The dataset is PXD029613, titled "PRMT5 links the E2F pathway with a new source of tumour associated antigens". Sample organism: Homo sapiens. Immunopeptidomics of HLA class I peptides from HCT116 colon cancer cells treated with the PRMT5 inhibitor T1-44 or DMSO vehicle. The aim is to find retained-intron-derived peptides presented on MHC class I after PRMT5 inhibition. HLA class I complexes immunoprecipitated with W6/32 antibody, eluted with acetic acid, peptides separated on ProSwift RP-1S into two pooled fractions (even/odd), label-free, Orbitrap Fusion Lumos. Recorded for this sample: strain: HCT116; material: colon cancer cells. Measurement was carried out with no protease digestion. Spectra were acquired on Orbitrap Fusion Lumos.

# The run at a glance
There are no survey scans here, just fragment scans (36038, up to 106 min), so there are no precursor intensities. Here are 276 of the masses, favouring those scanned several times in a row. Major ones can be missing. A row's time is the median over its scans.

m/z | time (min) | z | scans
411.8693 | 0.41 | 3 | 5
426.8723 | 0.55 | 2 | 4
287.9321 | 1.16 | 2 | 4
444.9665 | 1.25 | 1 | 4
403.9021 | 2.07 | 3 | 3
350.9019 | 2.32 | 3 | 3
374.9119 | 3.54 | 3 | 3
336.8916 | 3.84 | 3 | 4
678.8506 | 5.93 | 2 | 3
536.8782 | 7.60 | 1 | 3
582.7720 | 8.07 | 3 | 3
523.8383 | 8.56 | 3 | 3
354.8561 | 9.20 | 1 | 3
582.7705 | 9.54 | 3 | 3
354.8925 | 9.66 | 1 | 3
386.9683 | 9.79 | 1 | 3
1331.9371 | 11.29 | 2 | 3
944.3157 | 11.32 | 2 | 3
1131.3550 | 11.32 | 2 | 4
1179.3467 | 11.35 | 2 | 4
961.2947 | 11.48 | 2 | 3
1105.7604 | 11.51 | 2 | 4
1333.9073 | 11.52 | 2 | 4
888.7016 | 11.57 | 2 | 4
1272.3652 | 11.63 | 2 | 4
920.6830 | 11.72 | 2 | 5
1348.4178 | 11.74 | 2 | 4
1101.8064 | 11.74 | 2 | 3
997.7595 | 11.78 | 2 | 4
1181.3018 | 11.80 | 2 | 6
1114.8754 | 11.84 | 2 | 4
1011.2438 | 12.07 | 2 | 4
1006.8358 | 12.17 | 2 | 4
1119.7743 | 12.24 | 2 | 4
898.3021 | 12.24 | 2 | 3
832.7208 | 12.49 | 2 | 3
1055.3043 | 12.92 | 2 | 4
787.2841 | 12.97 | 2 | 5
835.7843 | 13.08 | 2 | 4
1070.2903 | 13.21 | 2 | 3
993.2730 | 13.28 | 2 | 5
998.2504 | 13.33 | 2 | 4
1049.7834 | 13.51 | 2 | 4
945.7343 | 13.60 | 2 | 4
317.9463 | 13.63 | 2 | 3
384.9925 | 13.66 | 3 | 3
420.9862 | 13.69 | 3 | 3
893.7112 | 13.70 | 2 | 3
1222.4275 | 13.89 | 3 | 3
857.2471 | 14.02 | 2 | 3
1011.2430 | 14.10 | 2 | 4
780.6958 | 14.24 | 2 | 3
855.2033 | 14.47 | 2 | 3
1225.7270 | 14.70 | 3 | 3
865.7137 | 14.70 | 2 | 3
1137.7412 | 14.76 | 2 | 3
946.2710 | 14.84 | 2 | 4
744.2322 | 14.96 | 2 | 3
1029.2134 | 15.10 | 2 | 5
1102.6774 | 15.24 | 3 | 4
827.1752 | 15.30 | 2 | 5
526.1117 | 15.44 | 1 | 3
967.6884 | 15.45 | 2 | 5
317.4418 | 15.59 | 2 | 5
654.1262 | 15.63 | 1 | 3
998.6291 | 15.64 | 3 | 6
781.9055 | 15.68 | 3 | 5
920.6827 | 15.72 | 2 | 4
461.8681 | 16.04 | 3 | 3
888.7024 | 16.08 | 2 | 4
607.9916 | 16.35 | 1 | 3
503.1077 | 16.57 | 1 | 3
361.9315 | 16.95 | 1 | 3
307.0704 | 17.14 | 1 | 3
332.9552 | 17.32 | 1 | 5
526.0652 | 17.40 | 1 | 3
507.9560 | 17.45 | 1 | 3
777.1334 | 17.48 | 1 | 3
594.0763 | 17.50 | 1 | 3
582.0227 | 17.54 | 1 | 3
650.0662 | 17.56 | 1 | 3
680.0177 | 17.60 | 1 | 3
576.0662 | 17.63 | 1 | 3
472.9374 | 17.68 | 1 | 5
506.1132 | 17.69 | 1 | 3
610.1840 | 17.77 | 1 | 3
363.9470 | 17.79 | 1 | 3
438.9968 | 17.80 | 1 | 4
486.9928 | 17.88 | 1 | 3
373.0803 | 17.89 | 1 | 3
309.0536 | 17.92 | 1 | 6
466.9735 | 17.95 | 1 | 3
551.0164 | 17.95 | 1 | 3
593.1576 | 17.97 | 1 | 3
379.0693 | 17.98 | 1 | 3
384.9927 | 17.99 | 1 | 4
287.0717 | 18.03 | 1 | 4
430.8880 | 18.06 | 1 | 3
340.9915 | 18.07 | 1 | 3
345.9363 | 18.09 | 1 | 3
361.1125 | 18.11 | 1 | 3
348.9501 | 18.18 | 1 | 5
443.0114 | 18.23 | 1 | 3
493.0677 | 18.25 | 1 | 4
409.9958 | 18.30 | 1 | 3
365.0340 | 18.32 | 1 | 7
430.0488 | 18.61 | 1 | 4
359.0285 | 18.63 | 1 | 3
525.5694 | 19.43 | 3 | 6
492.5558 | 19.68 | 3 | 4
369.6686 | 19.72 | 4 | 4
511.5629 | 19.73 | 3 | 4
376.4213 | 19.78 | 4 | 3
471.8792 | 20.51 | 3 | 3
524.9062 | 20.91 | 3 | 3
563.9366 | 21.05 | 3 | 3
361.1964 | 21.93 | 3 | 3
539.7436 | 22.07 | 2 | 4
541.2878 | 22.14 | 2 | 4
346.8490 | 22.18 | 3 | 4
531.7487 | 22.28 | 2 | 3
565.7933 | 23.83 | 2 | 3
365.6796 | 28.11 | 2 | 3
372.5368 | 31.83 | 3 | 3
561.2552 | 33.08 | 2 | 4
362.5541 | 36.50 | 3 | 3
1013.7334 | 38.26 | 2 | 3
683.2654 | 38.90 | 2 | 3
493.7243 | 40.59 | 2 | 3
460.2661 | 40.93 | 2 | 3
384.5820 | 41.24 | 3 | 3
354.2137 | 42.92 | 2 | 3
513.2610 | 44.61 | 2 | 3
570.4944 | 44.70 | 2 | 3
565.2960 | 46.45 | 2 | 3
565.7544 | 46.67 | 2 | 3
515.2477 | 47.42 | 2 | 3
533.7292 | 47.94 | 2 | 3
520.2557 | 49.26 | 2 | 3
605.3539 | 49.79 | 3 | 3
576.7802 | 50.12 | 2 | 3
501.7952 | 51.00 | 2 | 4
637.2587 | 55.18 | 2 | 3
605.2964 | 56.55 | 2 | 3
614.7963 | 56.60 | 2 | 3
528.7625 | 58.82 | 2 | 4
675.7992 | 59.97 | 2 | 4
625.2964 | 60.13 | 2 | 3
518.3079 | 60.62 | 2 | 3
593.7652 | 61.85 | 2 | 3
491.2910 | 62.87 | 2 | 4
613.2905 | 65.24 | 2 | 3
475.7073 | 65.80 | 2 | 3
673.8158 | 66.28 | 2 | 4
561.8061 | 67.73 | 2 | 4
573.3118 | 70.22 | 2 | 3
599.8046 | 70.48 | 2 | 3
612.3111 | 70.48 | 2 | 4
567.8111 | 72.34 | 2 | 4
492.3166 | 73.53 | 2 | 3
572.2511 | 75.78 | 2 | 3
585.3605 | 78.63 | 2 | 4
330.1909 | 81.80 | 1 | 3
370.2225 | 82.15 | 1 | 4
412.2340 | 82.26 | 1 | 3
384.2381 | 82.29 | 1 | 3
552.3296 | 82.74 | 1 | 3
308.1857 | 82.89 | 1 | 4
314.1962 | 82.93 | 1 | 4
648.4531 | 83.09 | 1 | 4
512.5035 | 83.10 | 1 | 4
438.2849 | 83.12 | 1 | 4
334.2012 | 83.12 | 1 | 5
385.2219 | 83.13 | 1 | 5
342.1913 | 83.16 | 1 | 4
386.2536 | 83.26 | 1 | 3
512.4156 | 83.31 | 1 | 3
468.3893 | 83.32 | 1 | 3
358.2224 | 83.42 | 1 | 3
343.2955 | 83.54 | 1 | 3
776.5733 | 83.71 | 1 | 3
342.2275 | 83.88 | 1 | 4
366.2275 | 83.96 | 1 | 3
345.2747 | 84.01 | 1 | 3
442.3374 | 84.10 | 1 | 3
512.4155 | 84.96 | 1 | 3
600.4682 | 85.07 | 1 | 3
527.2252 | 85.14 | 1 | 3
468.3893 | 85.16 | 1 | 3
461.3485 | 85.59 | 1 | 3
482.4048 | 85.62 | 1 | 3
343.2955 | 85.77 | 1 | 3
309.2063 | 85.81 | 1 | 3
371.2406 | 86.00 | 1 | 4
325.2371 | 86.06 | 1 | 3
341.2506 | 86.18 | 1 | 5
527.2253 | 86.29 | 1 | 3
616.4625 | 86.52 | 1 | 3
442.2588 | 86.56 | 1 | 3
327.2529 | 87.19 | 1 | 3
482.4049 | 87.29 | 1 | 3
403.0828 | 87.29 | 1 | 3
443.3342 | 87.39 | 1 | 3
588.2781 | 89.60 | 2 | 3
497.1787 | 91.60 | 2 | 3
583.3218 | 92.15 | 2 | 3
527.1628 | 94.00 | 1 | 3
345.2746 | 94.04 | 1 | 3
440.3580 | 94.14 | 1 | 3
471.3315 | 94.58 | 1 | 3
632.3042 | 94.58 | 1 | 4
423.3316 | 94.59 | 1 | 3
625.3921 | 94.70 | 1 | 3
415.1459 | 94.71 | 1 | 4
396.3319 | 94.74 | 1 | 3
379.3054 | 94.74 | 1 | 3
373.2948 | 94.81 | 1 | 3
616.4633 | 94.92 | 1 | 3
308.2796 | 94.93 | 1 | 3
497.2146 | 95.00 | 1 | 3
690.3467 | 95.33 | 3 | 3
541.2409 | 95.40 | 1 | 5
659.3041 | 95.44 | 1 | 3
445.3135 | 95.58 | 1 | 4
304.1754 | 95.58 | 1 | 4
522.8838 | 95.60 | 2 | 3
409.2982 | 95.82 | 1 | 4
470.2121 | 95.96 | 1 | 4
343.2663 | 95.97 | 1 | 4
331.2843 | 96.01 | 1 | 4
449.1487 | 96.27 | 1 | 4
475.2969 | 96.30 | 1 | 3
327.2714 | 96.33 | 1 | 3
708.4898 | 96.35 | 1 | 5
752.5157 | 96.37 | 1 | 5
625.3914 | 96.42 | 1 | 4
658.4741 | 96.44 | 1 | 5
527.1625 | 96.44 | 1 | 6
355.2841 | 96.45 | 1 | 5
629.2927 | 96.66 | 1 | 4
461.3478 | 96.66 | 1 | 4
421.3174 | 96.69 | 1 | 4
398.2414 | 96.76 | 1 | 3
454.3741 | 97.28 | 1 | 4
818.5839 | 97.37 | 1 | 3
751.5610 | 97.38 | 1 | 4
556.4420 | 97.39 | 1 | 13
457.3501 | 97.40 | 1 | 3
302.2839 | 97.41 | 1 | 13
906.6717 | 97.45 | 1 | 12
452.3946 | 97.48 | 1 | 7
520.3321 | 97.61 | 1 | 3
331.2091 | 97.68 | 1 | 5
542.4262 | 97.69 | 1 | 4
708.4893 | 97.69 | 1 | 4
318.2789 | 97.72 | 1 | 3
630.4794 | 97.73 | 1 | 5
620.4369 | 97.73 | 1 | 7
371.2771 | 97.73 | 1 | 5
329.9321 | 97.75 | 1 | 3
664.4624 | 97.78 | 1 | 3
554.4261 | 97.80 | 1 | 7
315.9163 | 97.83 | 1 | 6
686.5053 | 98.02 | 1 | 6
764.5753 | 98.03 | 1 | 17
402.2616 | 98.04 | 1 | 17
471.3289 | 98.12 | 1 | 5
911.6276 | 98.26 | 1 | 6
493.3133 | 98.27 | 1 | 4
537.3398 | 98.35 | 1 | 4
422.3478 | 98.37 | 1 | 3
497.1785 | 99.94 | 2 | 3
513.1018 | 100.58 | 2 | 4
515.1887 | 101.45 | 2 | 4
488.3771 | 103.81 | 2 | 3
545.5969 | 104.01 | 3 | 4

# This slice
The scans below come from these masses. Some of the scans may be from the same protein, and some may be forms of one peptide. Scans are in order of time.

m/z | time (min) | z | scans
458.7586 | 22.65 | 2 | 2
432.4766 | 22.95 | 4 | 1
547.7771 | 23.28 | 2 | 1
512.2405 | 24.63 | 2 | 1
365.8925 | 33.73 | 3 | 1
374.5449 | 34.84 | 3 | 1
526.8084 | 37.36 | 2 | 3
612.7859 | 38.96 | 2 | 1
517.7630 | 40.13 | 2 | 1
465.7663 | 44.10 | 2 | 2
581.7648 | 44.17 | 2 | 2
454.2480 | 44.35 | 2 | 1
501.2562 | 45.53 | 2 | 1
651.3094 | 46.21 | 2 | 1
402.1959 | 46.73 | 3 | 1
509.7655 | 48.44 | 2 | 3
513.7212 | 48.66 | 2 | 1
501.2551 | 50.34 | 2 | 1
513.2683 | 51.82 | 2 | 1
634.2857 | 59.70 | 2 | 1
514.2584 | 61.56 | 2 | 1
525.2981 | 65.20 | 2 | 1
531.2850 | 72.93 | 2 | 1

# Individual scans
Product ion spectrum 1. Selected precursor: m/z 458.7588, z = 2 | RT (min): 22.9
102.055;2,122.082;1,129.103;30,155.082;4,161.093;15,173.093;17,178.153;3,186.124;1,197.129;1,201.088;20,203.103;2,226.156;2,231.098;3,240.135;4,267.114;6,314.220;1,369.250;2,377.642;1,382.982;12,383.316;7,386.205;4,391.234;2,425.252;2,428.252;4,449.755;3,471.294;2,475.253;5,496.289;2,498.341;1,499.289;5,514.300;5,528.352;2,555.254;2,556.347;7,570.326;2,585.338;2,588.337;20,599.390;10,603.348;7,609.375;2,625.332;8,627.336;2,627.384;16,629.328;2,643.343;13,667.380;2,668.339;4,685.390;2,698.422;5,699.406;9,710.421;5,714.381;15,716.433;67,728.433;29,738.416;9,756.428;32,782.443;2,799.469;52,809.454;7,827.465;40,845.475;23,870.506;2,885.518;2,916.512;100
Putative peptide: AEKGKEIAA (99%)
Marked peaks: 161.093: y2+; 588.337: y6+; 716.433: y7+; 845.475: y8+; 201.088: b2+; 386.205: b4+; 514.300: b5+; 643.343: b6+; 756.428: b7+; 827.465: b8+; 570.326: y6-H2O+; 698.422: y7-H2O+; 699.406: y7-NH3+; 496.289: b5-H2O+; 625.332: b6-H2O+; 738.416: b7-H2O+; 809.454: b8-H2O+; 173.093: a2+; 728.433: a7+; 799.469: a8+; 449.755: precursor-H2O++; 916.512: precursor+; 186.124: KG internal; 314.220: KGK internal; 428.252: GKEI internal; 102.055: imm. E

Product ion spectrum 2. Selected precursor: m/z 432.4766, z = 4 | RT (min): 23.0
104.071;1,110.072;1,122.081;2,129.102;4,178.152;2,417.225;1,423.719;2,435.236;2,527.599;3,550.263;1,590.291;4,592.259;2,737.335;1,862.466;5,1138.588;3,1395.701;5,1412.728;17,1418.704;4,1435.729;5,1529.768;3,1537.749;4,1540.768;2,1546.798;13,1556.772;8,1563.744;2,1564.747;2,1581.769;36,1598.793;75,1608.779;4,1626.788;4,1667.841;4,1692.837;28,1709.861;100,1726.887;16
Putative peptide: KGEHRQERRDRPY (90%)
Marked peaks: 435.236: y3+; 550.263: y4+; 862.466: y6+; 1412.728: y10+; 1598.793: y12+; 417.225: y3-H2O+; 1395.701: y10-NH3+; 1581.769: y12-NH3+; 1726.887: precursor+; 110.072: imm. H

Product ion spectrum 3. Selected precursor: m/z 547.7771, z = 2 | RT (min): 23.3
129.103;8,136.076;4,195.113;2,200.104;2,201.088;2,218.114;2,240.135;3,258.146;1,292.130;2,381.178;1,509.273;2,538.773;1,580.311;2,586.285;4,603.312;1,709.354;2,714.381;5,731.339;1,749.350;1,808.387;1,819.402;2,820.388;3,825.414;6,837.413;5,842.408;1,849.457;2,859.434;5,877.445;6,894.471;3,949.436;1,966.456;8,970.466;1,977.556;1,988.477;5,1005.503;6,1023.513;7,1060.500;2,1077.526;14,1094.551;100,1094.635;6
Putative peptide: KEQEAKYQA (99%)
Marked peaks: 218.114: y2+; 381.178: y3+; 509.273: y4+; 580.311: y5+; 709.354: y6+; 837.413: y7+; 966.456: y8+; 258.146: b2+; 586.285: b5+; 714.381: b6+; 877.445: b7+; 1005.503: b8+; 200.104: y2-H2O+; 201.088: y2-NH3+; 819.402: y7-H2O+; 820.388: y7-NH3+; 949.436: y8-NH3+; 240.135: b2-H2O+; 859.434: b7-H2O+; 988.477: b8-NH3+; 538.773: precursor-H2O++; 1094.551: precursor+; 136.076: imm. Y

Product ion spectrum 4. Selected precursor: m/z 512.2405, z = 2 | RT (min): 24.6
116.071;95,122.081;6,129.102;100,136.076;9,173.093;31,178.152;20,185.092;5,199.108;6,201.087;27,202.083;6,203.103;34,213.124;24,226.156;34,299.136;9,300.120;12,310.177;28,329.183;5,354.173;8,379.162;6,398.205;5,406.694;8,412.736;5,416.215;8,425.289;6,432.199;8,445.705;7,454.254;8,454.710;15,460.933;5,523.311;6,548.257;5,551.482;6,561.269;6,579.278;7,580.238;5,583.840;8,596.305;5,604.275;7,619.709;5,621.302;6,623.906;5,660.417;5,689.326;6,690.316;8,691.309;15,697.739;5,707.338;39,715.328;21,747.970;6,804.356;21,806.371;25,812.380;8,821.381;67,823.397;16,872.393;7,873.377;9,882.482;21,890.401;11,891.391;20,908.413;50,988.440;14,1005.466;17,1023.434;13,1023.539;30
Putative peptide: AEKSYQNSP (99%)
Marked peaks: 116.071: y1+; 203.103: y2+; 823.397: y7+; 201.087: b2+; 329.183: b3+; 416.215: b4+; 579.278: b5+; 707.338: b6+; 354.173: b6++; 821.381: b7+; 908.413: b8+; 454.710: b8++; 185.092: y2-H2O+; 299.136: y3-H2O+; 300.120: y3-NH3+; 806.371: y7-NH3+; 398.205: b4-H2O+; 561.269: b5-H2O+; 689.326: b6-H2O+; 690.316: b6-NH3+; 804.356: b7-NH3+; 890.401: b8-H2O+; 891.391: b8-NH3+; 445.705: b8-H2O++; 173.093: a2+; 202.083: NS internal; 379.162: SYQ internal; 136.076: imm. Y

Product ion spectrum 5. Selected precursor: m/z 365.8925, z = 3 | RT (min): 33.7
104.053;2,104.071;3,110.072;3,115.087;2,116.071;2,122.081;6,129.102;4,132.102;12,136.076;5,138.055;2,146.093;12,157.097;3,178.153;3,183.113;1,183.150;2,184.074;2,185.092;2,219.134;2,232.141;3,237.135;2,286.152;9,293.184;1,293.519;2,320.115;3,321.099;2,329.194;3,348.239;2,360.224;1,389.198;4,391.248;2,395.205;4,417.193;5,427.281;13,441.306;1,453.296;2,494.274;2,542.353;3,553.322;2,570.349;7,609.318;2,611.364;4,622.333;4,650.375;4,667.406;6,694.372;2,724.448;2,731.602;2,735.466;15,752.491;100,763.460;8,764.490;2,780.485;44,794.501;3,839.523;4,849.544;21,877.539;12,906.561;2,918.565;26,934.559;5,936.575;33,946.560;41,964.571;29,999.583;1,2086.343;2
Putative peptide: KRREPIPSL (60%) or KRREPLPSL (40%)
Mass alone cannot separate the I and L versions.
Marked peaks for the leading candidate: 132.102: y1+; 219.134: y2+; 441.306: b3+; 570.349: b4+; 667.406: b5+; 780.485: b6+; 877.539: b7+; 964.571: b8+; 553.322: b4-NH3+; 650.375: b5-NH3+; 763.460: b6-NH3+; 946.560: b8-H2O+; 542.353: a4+; 752.491: a6+; 849.544: a7+; 936.575: a8+

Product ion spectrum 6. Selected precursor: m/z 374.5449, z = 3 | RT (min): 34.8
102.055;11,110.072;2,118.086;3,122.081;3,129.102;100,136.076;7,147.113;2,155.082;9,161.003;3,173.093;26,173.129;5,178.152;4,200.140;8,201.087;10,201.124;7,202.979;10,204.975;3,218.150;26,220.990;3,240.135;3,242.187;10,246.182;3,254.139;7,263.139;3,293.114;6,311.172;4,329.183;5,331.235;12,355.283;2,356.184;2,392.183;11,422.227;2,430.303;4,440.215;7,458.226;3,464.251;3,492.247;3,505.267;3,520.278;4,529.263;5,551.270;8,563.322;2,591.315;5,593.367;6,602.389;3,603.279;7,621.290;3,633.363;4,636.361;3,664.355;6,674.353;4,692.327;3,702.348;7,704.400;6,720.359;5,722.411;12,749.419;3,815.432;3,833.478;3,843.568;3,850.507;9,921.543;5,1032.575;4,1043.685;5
Putative peptide: AEAKEYVIKA (99%)
Marked peaks: 218.150: y2+; 331.235: y3+; 430.303: y4+; 593.367: y5+; 722.411: y6+; 850.507: y7+; 921.543: y8+; 201.087: b2+; 529.263: b5+; 692.327: b6+; 1032.575: b9+; 200.140: y2-H2O+; 201.124: y2-NH3+; 704.400: y6-H2O+; 833.478: y7-NH3+; 173.093: a2+; 311.172: EAK-H2O internal; 329.183: EAK internal; 392.183: EYV internal; 458.226: EAKE internal; 492.247: AKEY internal; 505.267: EYVI internal; 520.278: KEYV internal; 102.055: imm. E; 136.076: imm. Y

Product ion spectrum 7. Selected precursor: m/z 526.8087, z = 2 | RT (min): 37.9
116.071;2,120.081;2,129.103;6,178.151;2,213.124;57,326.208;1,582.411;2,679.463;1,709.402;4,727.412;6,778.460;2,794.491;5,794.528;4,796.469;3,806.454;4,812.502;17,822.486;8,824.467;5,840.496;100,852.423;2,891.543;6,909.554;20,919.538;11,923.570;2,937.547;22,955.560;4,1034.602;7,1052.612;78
Putative peptide: EEARKLLPP (99%)
Marked peaks: 116.071: y1+; 213.124: y2+; 326.208: y3+; 794.528: y7+; 923.570: y8+; 727.412: b6+; 840.496: b7+; 937.547: b8+; 709.402: b6-H2O+; 822.486: b7-H2O+; 919.538: b8-H2O+; 812.502: a7+; 909.554: a8+; 1052.612: precursor+

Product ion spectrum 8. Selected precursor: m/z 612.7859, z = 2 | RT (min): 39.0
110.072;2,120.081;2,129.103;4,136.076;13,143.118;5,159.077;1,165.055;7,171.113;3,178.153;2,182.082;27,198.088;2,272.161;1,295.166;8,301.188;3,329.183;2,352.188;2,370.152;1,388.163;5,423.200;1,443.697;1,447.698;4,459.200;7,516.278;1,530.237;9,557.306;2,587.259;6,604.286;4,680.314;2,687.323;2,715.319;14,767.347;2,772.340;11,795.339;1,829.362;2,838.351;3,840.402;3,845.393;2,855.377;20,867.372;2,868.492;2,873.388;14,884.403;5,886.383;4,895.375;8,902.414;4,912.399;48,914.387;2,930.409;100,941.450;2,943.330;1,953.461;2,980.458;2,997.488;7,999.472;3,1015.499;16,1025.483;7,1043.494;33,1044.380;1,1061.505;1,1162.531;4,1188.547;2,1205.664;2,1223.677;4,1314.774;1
Putative peptide: YSHAAGQGTGLY (99%)
Marked peaks: 182.082: y1+; 295.166: y2+; 352.188: y3+; 1061.505: y11+; 388.163: b3+; 459.200: b4+; 530.237: b5+; 587.259: b6+; 715.319: b7+; 772.340: b8+; 873.388: b9+; 930.409: b10+; 1043.494: b11+; 370.152: b3-H2O+; 855.377: b9-H2O+; 912.399: b10-H2O+; 1025.483: b11-H2O+; 687.323: a7+; 845.393: a9+; 902.414: a10+; 1015.499: a11+; 143.118: GL-CO internal; 159.077: GT internal; 171.113: GL internal; 272.161: TGL internal; 329.183: GTGL internal; 110.072: imm. H; 136.076: imm. Y

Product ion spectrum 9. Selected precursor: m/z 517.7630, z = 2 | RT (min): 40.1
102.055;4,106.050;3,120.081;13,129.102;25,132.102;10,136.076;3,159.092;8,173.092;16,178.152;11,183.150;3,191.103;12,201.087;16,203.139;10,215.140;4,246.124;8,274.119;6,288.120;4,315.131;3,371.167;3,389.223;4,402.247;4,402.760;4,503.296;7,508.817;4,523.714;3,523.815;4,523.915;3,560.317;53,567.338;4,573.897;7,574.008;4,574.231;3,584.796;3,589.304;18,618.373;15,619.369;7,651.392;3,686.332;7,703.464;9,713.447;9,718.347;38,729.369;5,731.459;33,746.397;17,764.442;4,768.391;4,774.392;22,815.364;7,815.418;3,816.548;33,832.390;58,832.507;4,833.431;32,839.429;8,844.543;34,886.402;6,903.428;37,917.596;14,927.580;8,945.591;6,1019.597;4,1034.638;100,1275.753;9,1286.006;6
Putative peptide: KM(+15.99)LEAENAL (99%)
Marked peaks: 132.102: y1+; 203.139: y2+; 389.223: b3+; 589.304: b5+; 718.347: b6+; 832.390: b7+; 903.428: b8+; 768.391: b7-CH4SO+; 815.364: b7-NH3+; 839.429: b8-CH4SO+; 886.402: b8-NH3+; 315.131: AEN internal; 102.055: imm. E

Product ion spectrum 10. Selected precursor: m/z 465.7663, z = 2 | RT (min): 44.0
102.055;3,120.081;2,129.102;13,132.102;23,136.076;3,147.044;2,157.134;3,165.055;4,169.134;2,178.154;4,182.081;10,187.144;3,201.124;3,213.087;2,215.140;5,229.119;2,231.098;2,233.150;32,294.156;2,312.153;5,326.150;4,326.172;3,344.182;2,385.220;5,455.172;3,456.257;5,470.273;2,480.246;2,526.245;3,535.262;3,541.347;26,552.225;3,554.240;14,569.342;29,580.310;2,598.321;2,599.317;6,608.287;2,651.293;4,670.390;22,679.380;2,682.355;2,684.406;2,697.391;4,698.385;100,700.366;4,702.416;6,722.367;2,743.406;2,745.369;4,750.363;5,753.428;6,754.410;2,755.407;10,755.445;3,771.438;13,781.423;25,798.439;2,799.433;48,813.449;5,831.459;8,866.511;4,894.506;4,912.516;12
Putative peptide: VERAIETL (99%)
Marked peaks: 132.102: y1+; 233.150: y2+; 702.416: y6+; 831.459: y7+; 229.119: b2+; 385.220: b3+; 456.257: b4+; 569.342: b5+; 698.385: b6+; 799.433: b7+; 215.140: y2-H2O+; 344.182: y3-H2O+; 684.406: y6-H2O+; 813.449: y7-H2O+; 781.423: b7-H2O+; 201.124: a2+; 541.347: a5+; 670.390: a6+; 771.438: a7+; 213.087: ET-H2O internal; 231.098: ET internal; 470.273: ERAI internal; 102.055: imm. E

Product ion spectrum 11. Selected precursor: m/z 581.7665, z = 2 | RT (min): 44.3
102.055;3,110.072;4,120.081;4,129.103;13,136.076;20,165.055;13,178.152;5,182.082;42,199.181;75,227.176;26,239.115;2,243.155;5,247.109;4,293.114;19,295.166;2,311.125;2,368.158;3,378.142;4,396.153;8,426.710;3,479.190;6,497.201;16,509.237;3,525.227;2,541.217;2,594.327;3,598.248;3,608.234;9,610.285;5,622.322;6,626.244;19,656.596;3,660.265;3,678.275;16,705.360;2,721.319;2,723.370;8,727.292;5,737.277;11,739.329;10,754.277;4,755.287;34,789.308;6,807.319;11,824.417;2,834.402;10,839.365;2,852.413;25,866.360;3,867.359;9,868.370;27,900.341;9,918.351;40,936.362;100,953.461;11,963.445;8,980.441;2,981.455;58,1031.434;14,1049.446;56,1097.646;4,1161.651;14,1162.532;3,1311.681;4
Putative peptide: LLEEHTEEY (99%)
Marked peaks: 182.082: y1+; 311.125: y2+; 541.217: y4+; 678.275: y5+; 807.319: y6+; 936.362: y7+; 1049.446: y8+; 525.227: y8++; 227.176: b2+; 622.322: b5+; 723.370: b6+; 852.413: b7+; 426.710: b7++; 981.455: b8+; 293.114: y2-H2O+; 660.265: y5-H2O+; 789.308: y6-H2O+; 918.351: y7-H2O+; 1031.434: y8-H2O+; 705.360: b6-H2O+; 834.402: b7-H2O+; 963.445: b8-H2O+; 199.181: a2+; 594.327: a5+; 824.417: a7+; 953.461: a8+; 1162.532: precursor+; 239.115: HT internal; 368.158: EHT internal; 378.142: EEH-H2O internal; 396.153: EEH internal; 497.201: EEHT internal; 509.237: LEEH internal; 102.055: imm. E; 110.072: imm. H; 136.076: imm. Y

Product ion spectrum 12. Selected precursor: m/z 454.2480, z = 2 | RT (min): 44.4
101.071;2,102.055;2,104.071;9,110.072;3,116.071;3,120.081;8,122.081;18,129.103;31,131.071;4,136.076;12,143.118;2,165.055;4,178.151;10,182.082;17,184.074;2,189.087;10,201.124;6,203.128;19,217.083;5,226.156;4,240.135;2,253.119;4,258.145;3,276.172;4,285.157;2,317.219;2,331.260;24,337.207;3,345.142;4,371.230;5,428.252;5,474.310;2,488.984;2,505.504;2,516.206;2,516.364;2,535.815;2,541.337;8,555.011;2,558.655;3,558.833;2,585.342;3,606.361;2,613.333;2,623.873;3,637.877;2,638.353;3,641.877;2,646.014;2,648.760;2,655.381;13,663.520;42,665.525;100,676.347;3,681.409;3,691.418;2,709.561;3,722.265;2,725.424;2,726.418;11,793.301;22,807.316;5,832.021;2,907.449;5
Putative peptide: KEIGINAY (99%)
Marked peaks: 182.082: y1+; 253.119: y2+; 258.145: b2+; 371.230: b3+; 428.252: b4+; 541.337: b5+; 655.381: b6+; 726.418: b7+; 240.135: b2-H2O+; 638.353: b6-NH3+; 102.055: imm. E; 136.076: imm. Y

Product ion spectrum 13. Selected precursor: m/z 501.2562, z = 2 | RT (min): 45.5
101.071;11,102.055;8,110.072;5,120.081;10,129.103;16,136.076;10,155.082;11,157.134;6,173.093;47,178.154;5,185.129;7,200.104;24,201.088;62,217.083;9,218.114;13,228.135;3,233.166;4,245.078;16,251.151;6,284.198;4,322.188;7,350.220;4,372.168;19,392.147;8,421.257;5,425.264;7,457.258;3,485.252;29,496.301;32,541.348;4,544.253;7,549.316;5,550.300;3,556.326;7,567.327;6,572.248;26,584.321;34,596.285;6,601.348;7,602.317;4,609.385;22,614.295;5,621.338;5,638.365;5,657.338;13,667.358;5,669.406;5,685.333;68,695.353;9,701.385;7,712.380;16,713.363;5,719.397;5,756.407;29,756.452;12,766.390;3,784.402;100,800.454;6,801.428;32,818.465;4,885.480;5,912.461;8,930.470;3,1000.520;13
Putative peptide: AEYAHLVQA (99%)
Marked peaks: 218.114: y2+; 567.327: y5+; 638.365: y6+; 801.428: y7+; 930.470: y8+; 201.088: b2+; 572.248: b5+; 685.333: b6+; 784.402: b7+; 912.461: b8+; 200.104: y2-H2O+; 550.300: y5-NH3+; 621.338: y6-NH3+; 766.390: b7-H2O+; 173.093: a2+; 544.253: a5+; 657.338: a6+; 756.407: a7+; 228.135: VQ internal; 251.151: HL internal; 322.188: AHL internal; 350.220: HLV internal; 372.168: YAH internal; 421.257: AHLV internal; 485.252: YAHL internal; 101.071: imm. Q; 102.055: imm. E; 110.072: imm. H; 136.076: imm. Y

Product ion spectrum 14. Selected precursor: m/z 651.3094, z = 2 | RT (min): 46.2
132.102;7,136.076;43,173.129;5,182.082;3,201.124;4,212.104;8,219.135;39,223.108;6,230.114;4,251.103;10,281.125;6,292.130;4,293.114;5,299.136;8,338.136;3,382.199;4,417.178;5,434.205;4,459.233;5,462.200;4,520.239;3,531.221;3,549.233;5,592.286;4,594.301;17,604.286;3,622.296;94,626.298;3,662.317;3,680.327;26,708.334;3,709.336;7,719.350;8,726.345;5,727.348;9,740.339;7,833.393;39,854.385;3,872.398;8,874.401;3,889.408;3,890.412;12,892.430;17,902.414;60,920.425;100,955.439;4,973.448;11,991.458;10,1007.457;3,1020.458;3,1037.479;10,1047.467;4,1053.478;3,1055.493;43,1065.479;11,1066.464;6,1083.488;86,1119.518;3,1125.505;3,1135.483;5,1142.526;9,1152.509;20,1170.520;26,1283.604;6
Putative peptide: SRQSYPNSYSL (99%)
Marked peaks: 132.102: y1+; 219.135: y2+; 382.199: y3+; 680.327: y6+; 459.233: b4+; 622.296: b5+; 719.350: b6+; 833.393: b7+; 920.425: b8+; 1083.488: b9+; 1170.520: b10+; 201.124: y2-H2O+; 662.317: y6-H2O+; 604.286: b5-H2O+; 902.414: b8-H2O+; 1065.479: b9-H2O+; 1066.464: b9-NH3+; 1152.509: b10-H2O+; 594.301: a5+; 892.430: a8+; 1055.493: a9+; 1142.526: a10+; 212.104: PN internal; 223.108: SY-CO internal; 251.103: SY internal; 281.125: PNS-H2O internal; 299.136: PNS internal; 338.136: SYS internal; 462.200: SYPN internal; 549.233: PNSYS internal; 136.076: imm. Y

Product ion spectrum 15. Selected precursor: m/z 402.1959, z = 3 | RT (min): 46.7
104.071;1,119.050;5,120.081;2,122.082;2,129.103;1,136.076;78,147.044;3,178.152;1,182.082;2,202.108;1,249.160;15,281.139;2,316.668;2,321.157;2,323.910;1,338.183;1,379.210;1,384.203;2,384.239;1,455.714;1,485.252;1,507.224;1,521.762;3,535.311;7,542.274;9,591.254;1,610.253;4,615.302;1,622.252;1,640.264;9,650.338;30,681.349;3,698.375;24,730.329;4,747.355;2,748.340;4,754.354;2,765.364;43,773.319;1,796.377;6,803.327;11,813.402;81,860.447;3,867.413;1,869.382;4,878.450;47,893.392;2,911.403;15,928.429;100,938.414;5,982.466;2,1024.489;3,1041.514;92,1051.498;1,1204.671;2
Putative peptide: YIDDRGFRY (99%)
Marked peaks: 182.082: y1+; 338.183: y2+; 485.252: y3+; 542.274: y4+; 698.375: y5+; 813.402: y6+; 928.429: y7+; 1041.514: y8+; 321.157: y2-NH3+; 681.349: y5-NH3+; 796.377: y6-NH3+; 911.403: y7-NH3+; 455.714: y7-H2O++; 1024.489: y8-NH3+; 249.160: a2+; 120.081: imm. F; 136.076: imm. Y

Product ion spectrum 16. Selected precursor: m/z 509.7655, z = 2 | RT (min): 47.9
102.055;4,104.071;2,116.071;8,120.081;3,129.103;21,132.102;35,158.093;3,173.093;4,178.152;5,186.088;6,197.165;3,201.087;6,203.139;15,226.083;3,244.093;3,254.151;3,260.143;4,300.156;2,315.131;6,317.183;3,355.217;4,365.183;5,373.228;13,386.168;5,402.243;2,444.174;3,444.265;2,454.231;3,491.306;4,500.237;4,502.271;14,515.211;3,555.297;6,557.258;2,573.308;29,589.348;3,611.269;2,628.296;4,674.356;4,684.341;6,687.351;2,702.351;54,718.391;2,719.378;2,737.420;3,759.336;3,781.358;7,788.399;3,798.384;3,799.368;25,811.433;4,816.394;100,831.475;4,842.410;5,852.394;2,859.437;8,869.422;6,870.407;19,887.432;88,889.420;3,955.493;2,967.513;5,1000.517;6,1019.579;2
Relative to scan 9, this peptide measures about 16.00 Da lighter. Recurring here: scan 9's y1+ and y2+. Moved by the same mass: that scan's b3+ to 373.228, b5+ to 573.308, b6+ to 702.351, b7+ to 816.394, b8+ to 887.432.
Putative peptide: KMLEAENAL (99%)
Marked peaks: 132.102: y1+; 203.139: y2+; 317.183: y3+; 260.143: b2+; 373.228: b3+; 502.271: b4+; 573.308: b5+; 702.351: b6+; 816.394: b7+; 887.432: b8+; 300.156: y3-NH3+; 500.237: y5-NH3+; 628.296: y6-H2O+; 355.217: b3-H2O+; 555.297: b5-H2O+; 684.341: b6-H2O+; 798.384: b7-H2O+; 799.368: b7-NH3+; 869.422: b8-H2O+; 870.407: b8-NH3+; 674.356: a6+; 788.399: a7+; 859.437: a8+; 158.093: NA-CO internal; 173.093: EA-CO internal; 186.088: NA internal; 201.087: EA internal; 226.083: EN-H2O internal; 244.093: EN internal; 315.131: AEN internal; 386.168: AENA internal; 444.174: EAEN internal; 102.055: imm. E

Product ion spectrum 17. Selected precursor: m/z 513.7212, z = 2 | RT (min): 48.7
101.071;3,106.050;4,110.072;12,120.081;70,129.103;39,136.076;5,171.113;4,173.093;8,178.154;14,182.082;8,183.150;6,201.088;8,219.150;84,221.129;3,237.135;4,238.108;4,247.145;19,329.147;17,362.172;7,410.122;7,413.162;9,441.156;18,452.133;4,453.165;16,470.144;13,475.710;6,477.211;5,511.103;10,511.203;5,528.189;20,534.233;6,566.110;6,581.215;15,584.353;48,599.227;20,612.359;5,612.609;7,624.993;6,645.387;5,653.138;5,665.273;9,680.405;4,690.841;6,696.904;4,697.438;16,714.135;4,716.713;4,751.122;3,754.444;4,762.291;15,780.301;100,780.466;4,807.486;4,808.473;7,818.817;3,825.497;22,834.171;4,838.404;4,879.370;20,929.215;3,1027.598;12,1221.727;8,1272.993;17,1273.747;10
Putative peptide: FVDMGHSAY (99%)
Marked peaks: 182.082: y1+; 477.211: y4+; 534.233: y5+; 665.273: y6+; 780.301: y7+; 879.370: y8+; 247.145: b2+; 362.172: b3+; 762.291: y7-H2O+; 219.150: a2+; 413.162: MGHS internal; 441.156: DMGH internal; 110.072: imm. H; 120.081: imm. F; 136.076: imm. Y

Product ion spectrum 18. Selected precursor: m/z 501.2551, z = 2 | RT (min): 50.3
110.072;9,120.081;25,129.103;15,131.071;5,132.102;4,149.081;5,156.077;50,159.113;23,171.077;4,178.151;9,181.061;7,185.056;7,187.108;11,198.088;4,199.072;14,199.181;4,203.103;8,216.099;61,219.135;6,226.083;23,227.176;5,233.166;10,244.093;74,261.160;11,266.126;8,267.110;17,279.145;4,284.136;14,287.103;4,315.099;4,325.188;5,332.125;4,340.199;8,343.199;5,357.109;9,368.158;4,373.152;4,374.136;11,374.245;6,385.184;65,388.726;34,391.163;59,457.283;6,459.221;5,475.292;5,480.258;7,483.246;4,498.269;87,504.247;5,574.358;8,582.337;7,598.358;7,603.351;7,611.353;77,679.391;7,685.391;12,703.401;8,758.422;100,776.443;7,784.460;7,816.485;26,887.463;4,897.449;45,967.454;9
Putative peptide: NEFIITQH (99%)
Marked peaks: 156.077: y1+; 284.136: y2+; 385.184: y3+; 498.269: y4+; 611.353: y5+; 758.422: y6+; 887.463: y7+; 244.093: b2+; 391.163: b3+; 504.247: b4+; 266.126: y2-H2O+; 267.110: y2-NH3+; 368.158: y3-NH3+; 480.258: y4-H2O+; 226.083: b2-H2O+; 373.152: b3-H2O+; 374.136: b3-NH3+; 216.099: a2+; 199.181: II-CO internal; 227.176: II internal; 233.166: FI-CO internal; 261.160: FI internal; 325.188: ITQ-H2O internal; 343.199: ITQ internal; 374.245: FII internal; 475.292: FIIT internal; 110.072: imm. H; 120.081: imm. F

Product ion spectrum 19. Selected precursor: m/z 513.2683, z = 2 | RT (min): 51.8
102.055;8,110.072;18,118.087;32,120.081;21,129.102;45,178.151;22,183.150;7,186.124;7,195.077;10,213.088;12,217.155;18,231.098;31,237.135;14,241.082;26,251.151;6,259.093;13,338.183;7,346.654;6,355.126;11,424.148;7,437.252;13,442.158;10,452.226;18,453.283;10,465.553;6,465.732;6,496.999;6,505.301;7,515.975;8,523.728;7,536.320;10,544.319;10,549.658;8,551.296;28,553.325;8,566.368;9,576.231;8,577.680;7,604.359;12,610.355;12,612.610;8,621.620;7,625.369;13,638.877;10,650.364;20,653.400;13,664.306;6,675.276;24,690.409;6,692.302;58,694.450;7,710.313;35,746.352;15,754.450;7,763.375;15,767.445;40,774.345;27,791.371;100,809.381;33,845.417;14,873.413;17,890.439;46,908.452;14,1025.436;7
Putative peptide: EENSLHVVV (99%)
Marked peaks: 118.087: y1+; 217.155: y2+; 453.283: y4+; 566.368: y5+; 653.400: y6+; 767.445: y7+; 259.093: b2+; 710.313: b6+; 809.381: b7+; 908.452: b8+; 241.082: b2-H2O+; 355.126: b3-H2O+; 442.158: b4-H2O+; 692.302: b6-H2O+; 346.654: b6-H2O++; 791.371: b7-H2O+; 890.439: b8-H2O+; 102.055: a1+; 231.098: a2+; 237.135: HV internal; 251.151: LH internal; 338.183: SLH internal; 437.252: SLHV internal; 452.226: NSLH internal; 110.072: imm. H

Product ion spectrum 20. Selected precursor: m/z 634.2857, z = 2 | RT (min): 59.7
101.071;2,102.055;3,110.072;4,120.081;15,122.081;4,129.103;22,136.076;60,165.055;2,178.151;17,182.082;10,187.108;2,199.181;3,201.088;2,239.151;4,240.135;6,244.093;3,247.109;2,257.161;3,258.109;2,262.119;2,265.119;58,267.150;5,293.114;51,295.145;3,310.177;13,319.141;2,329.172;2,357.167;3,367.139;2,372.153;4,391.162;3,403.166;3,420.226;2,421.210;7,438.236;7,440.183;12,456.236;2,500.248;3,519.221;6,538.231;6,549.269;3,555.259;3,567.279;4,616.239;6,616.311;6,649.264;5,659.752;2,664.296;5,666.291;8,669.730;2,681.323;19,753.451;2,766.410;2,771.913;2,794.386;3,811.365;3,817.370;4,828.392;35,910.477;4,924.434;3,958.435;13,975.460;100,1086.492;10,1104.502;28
Putative peptide: YEFFNEQKY (99%)
Marked peaks: 182.082: y1+; 310.177: y2+; 438.236: y3+; 567.279: y4+; 681.323: y5+; 828.392: y6+; 975.460: y7+; 1104.502: y8+; 293.114: b2+; 440.183: b3+; 1086.492: b8+; 420.226: y3-H2O+; 421.210: y3-NH3+; 549.269: y4-H2O+; 664.296: y5-NH3+; 811.365: y6-NH3+; 958.435: y7-NH3+; 265.119: a2+; 244.093: NE internal; 257.161: QK internal; 258.109: EQ internal; 262.119: FN internal; 267.150: FF-CO internal; 295.145: FF internal; 372.153: NEQ internal; 391.162: FNE internal; 500.248: NEQK internal; 519.221: FNEQ internal; 538.231: EFFN internal; 101.071: imm. Q; 102.055: imm. E; 120.081: imm. F; 136.076: imm. Y

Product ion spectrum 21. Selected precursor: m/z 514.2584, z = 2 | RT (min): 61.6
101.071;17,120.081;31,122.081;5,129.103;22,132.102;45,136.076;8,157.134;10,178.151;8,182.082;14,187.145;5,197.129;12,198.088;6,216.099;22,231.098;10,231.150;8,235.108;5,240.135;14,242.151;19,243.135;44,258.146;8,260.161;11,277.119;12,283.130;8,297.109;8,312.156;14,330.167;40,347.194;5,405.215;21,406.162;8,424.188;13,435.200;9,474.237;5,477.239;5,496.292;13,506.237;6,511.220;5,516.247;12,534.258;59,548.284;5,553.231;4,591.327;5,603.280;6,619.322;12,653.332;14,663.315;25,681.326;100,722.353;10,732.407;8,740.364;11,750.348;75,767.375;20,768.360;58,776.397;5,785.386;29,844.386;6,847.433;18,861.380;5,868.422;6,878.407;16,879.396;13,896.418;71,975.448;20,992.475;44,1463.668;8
Putative peptide: KEFEFSQL (99%)
Marked peaks: 132.102: y1+; 260.161: y2+; 347.194: y3+; 258.146: b2+; 405.215: b3+; 534.258: b4+; 681.326: b5+; 768.360: b6+; 896.418: b7+; 242.151: y2-H2O+; 243.135: y2-NH3+; 330.167: y3-NH3+; 477.239: y4-NH3+; 240.135: b2-H2O+; 516.247: b4-H2O+; 663.315: b5-H2O+; 750.348: b6-H2O+; 878.407: b7-H2O+; 879.396: b7-NH3+; 653.332: a5+; 740.364: a6+; 868.422: a7+; 198.088: SQ-H2O internal; 216.099: SQ internal; 235.108: FS internal; 277.119: EF internal; 406.162: EFE internal; 424.188: FEF internal; 511.220: FEFS internal; 553.231: EFEF internal; 101.071: imm. Q; 120.081: imm. F

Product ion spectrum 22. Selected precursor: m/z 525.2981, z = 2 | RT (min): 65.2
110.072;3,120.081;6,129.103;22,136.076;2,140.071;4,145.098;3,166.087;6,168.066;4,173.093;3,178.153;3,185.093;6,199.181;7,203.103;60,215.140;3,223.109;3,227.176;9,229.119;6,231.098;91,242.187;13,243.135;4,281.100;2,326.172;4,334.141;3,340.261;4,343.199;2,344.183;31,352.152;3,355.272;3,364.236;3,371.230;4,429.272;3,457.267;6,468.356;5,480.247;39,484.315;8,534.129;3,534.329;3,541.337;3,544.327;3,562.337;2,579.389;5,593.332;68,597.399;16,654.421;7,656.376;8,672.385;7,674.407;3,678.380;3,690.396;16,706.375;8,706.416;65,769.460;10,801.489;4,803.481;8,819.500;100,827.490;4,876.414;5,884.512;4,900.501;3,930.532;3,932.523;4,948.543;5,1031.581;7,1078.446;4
Putative peptide: TELLLKEGF (99%)
Marked peaks: 166.087: y1+; 223.109: y2+; 352.152: y3+; 480.247: y4+; 593.332: y5+; 706.416: y6+; 819.500: y7+; 948.543: y8+; 231.098: b2+; 344.183: b3+; 457.267: b4+; 827.490: b7+; 884.512: b8+; 334.141: y3-H2O+; 801.489: y7-H2O+; 930.532: y8-H2O+; 326.172: b3-H2O+; 203.103: a2+; 429.272: a4+; 199.181: LL-CO internal; 215.140: EL-CO internal; 227.176: LL internal; 242.187: LK internal; 243.135: EL internal; 340.261: LLL internal; 355.272: LLK internal; 371.230: LKE internal; 468.356: LLLK internal; 484.315: LLKE internal; 120.081: imm. F

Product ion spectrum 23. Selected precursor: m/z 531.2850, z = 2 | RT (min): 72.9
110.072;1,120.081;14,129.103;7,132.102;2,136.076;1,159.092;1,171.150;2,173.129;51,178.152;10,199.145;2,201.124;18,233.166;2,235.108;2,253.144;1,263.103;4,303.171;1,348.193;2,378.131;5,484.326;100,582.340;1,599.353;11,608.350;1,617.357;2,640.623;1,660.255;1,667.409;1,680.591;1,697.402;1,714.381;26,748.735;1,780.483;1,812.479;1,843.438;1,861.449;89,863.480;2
Putative peptide: SLFDDPRVL (99%)
Marked peaks: 132.102: y1+; 484.326: y4+; 599.353: y5+; 714.381: y6+; 861.449: y7+; 201.124: b2+; 348.193: b3+; 843.438: y7-H2O+; 173.129: a2+; 235.108: FD-CO internal; 263.103: FD internal; 378.131: FDD internal; 120.081: imm. F

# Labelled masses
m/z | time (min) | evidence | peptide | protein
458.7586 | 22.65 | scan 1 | AEKGKEIAA | BLTP1
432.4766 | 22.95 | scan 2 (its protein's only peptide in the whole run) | KGEHRQERRDRPY | EWSR1 (rests on one peptide)
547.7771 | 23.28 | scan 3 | KEQEAKYQA | SNAP29
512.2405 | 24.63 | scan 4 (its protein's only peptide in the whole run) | AEKSYQNSP | MED1 (rests on one peptide)
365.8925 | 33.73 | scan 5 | KRREPIPSL (I or L uncertain) | STXBP2 (or a close relative)
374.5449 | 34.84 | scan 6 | AEAKEYVIKA | SUPT6H
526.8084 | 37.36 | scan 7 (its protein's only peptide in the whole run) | EEARKLLPP | HNRNPUL2 (rests on one peptide)
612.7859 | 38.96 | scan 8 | YSHAAGQGTGLY | SOX9
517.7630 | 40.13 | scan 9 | KM(+15.99)LEAENAL | ARHGAP29
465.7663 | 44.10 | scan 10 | VERAIETL | S100A14
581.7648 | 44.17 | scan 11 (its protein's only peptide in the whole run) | LLEEHTEEY | CC2D2A (rests on one peptide)
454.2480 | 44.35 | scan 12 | KEIGINAY | TNKS (or a close relative)
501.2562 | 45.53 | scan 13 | AEYAHLVQA | HSD17B10
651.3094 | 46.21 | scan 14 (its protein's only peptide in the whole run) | SRQSYPNSYSL | SLC35E1 (rests on one peptide)
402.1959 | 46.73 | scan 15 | YIDDRGFRY | ST14
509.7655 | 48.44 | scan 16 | KMLEAENAL | ARHGAP29
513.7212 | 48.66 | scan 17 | FVDMGHSAY | HSPA4
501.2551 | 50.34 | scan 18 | NEFIITQH | PTPRG (or a close relative)
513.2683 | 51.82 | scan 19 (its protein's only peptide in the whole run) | EENSLHVVV | UBR3 (rests on one peptide)
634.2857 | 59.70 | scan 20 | YEFFNEQKY | RASA3
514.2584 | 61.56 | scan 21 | KEFEFSQL | SRPRB
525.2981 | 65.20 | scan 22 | TELLLKEGF | SND1
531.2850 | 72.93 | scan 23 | SLFDDPRVL | TRIM13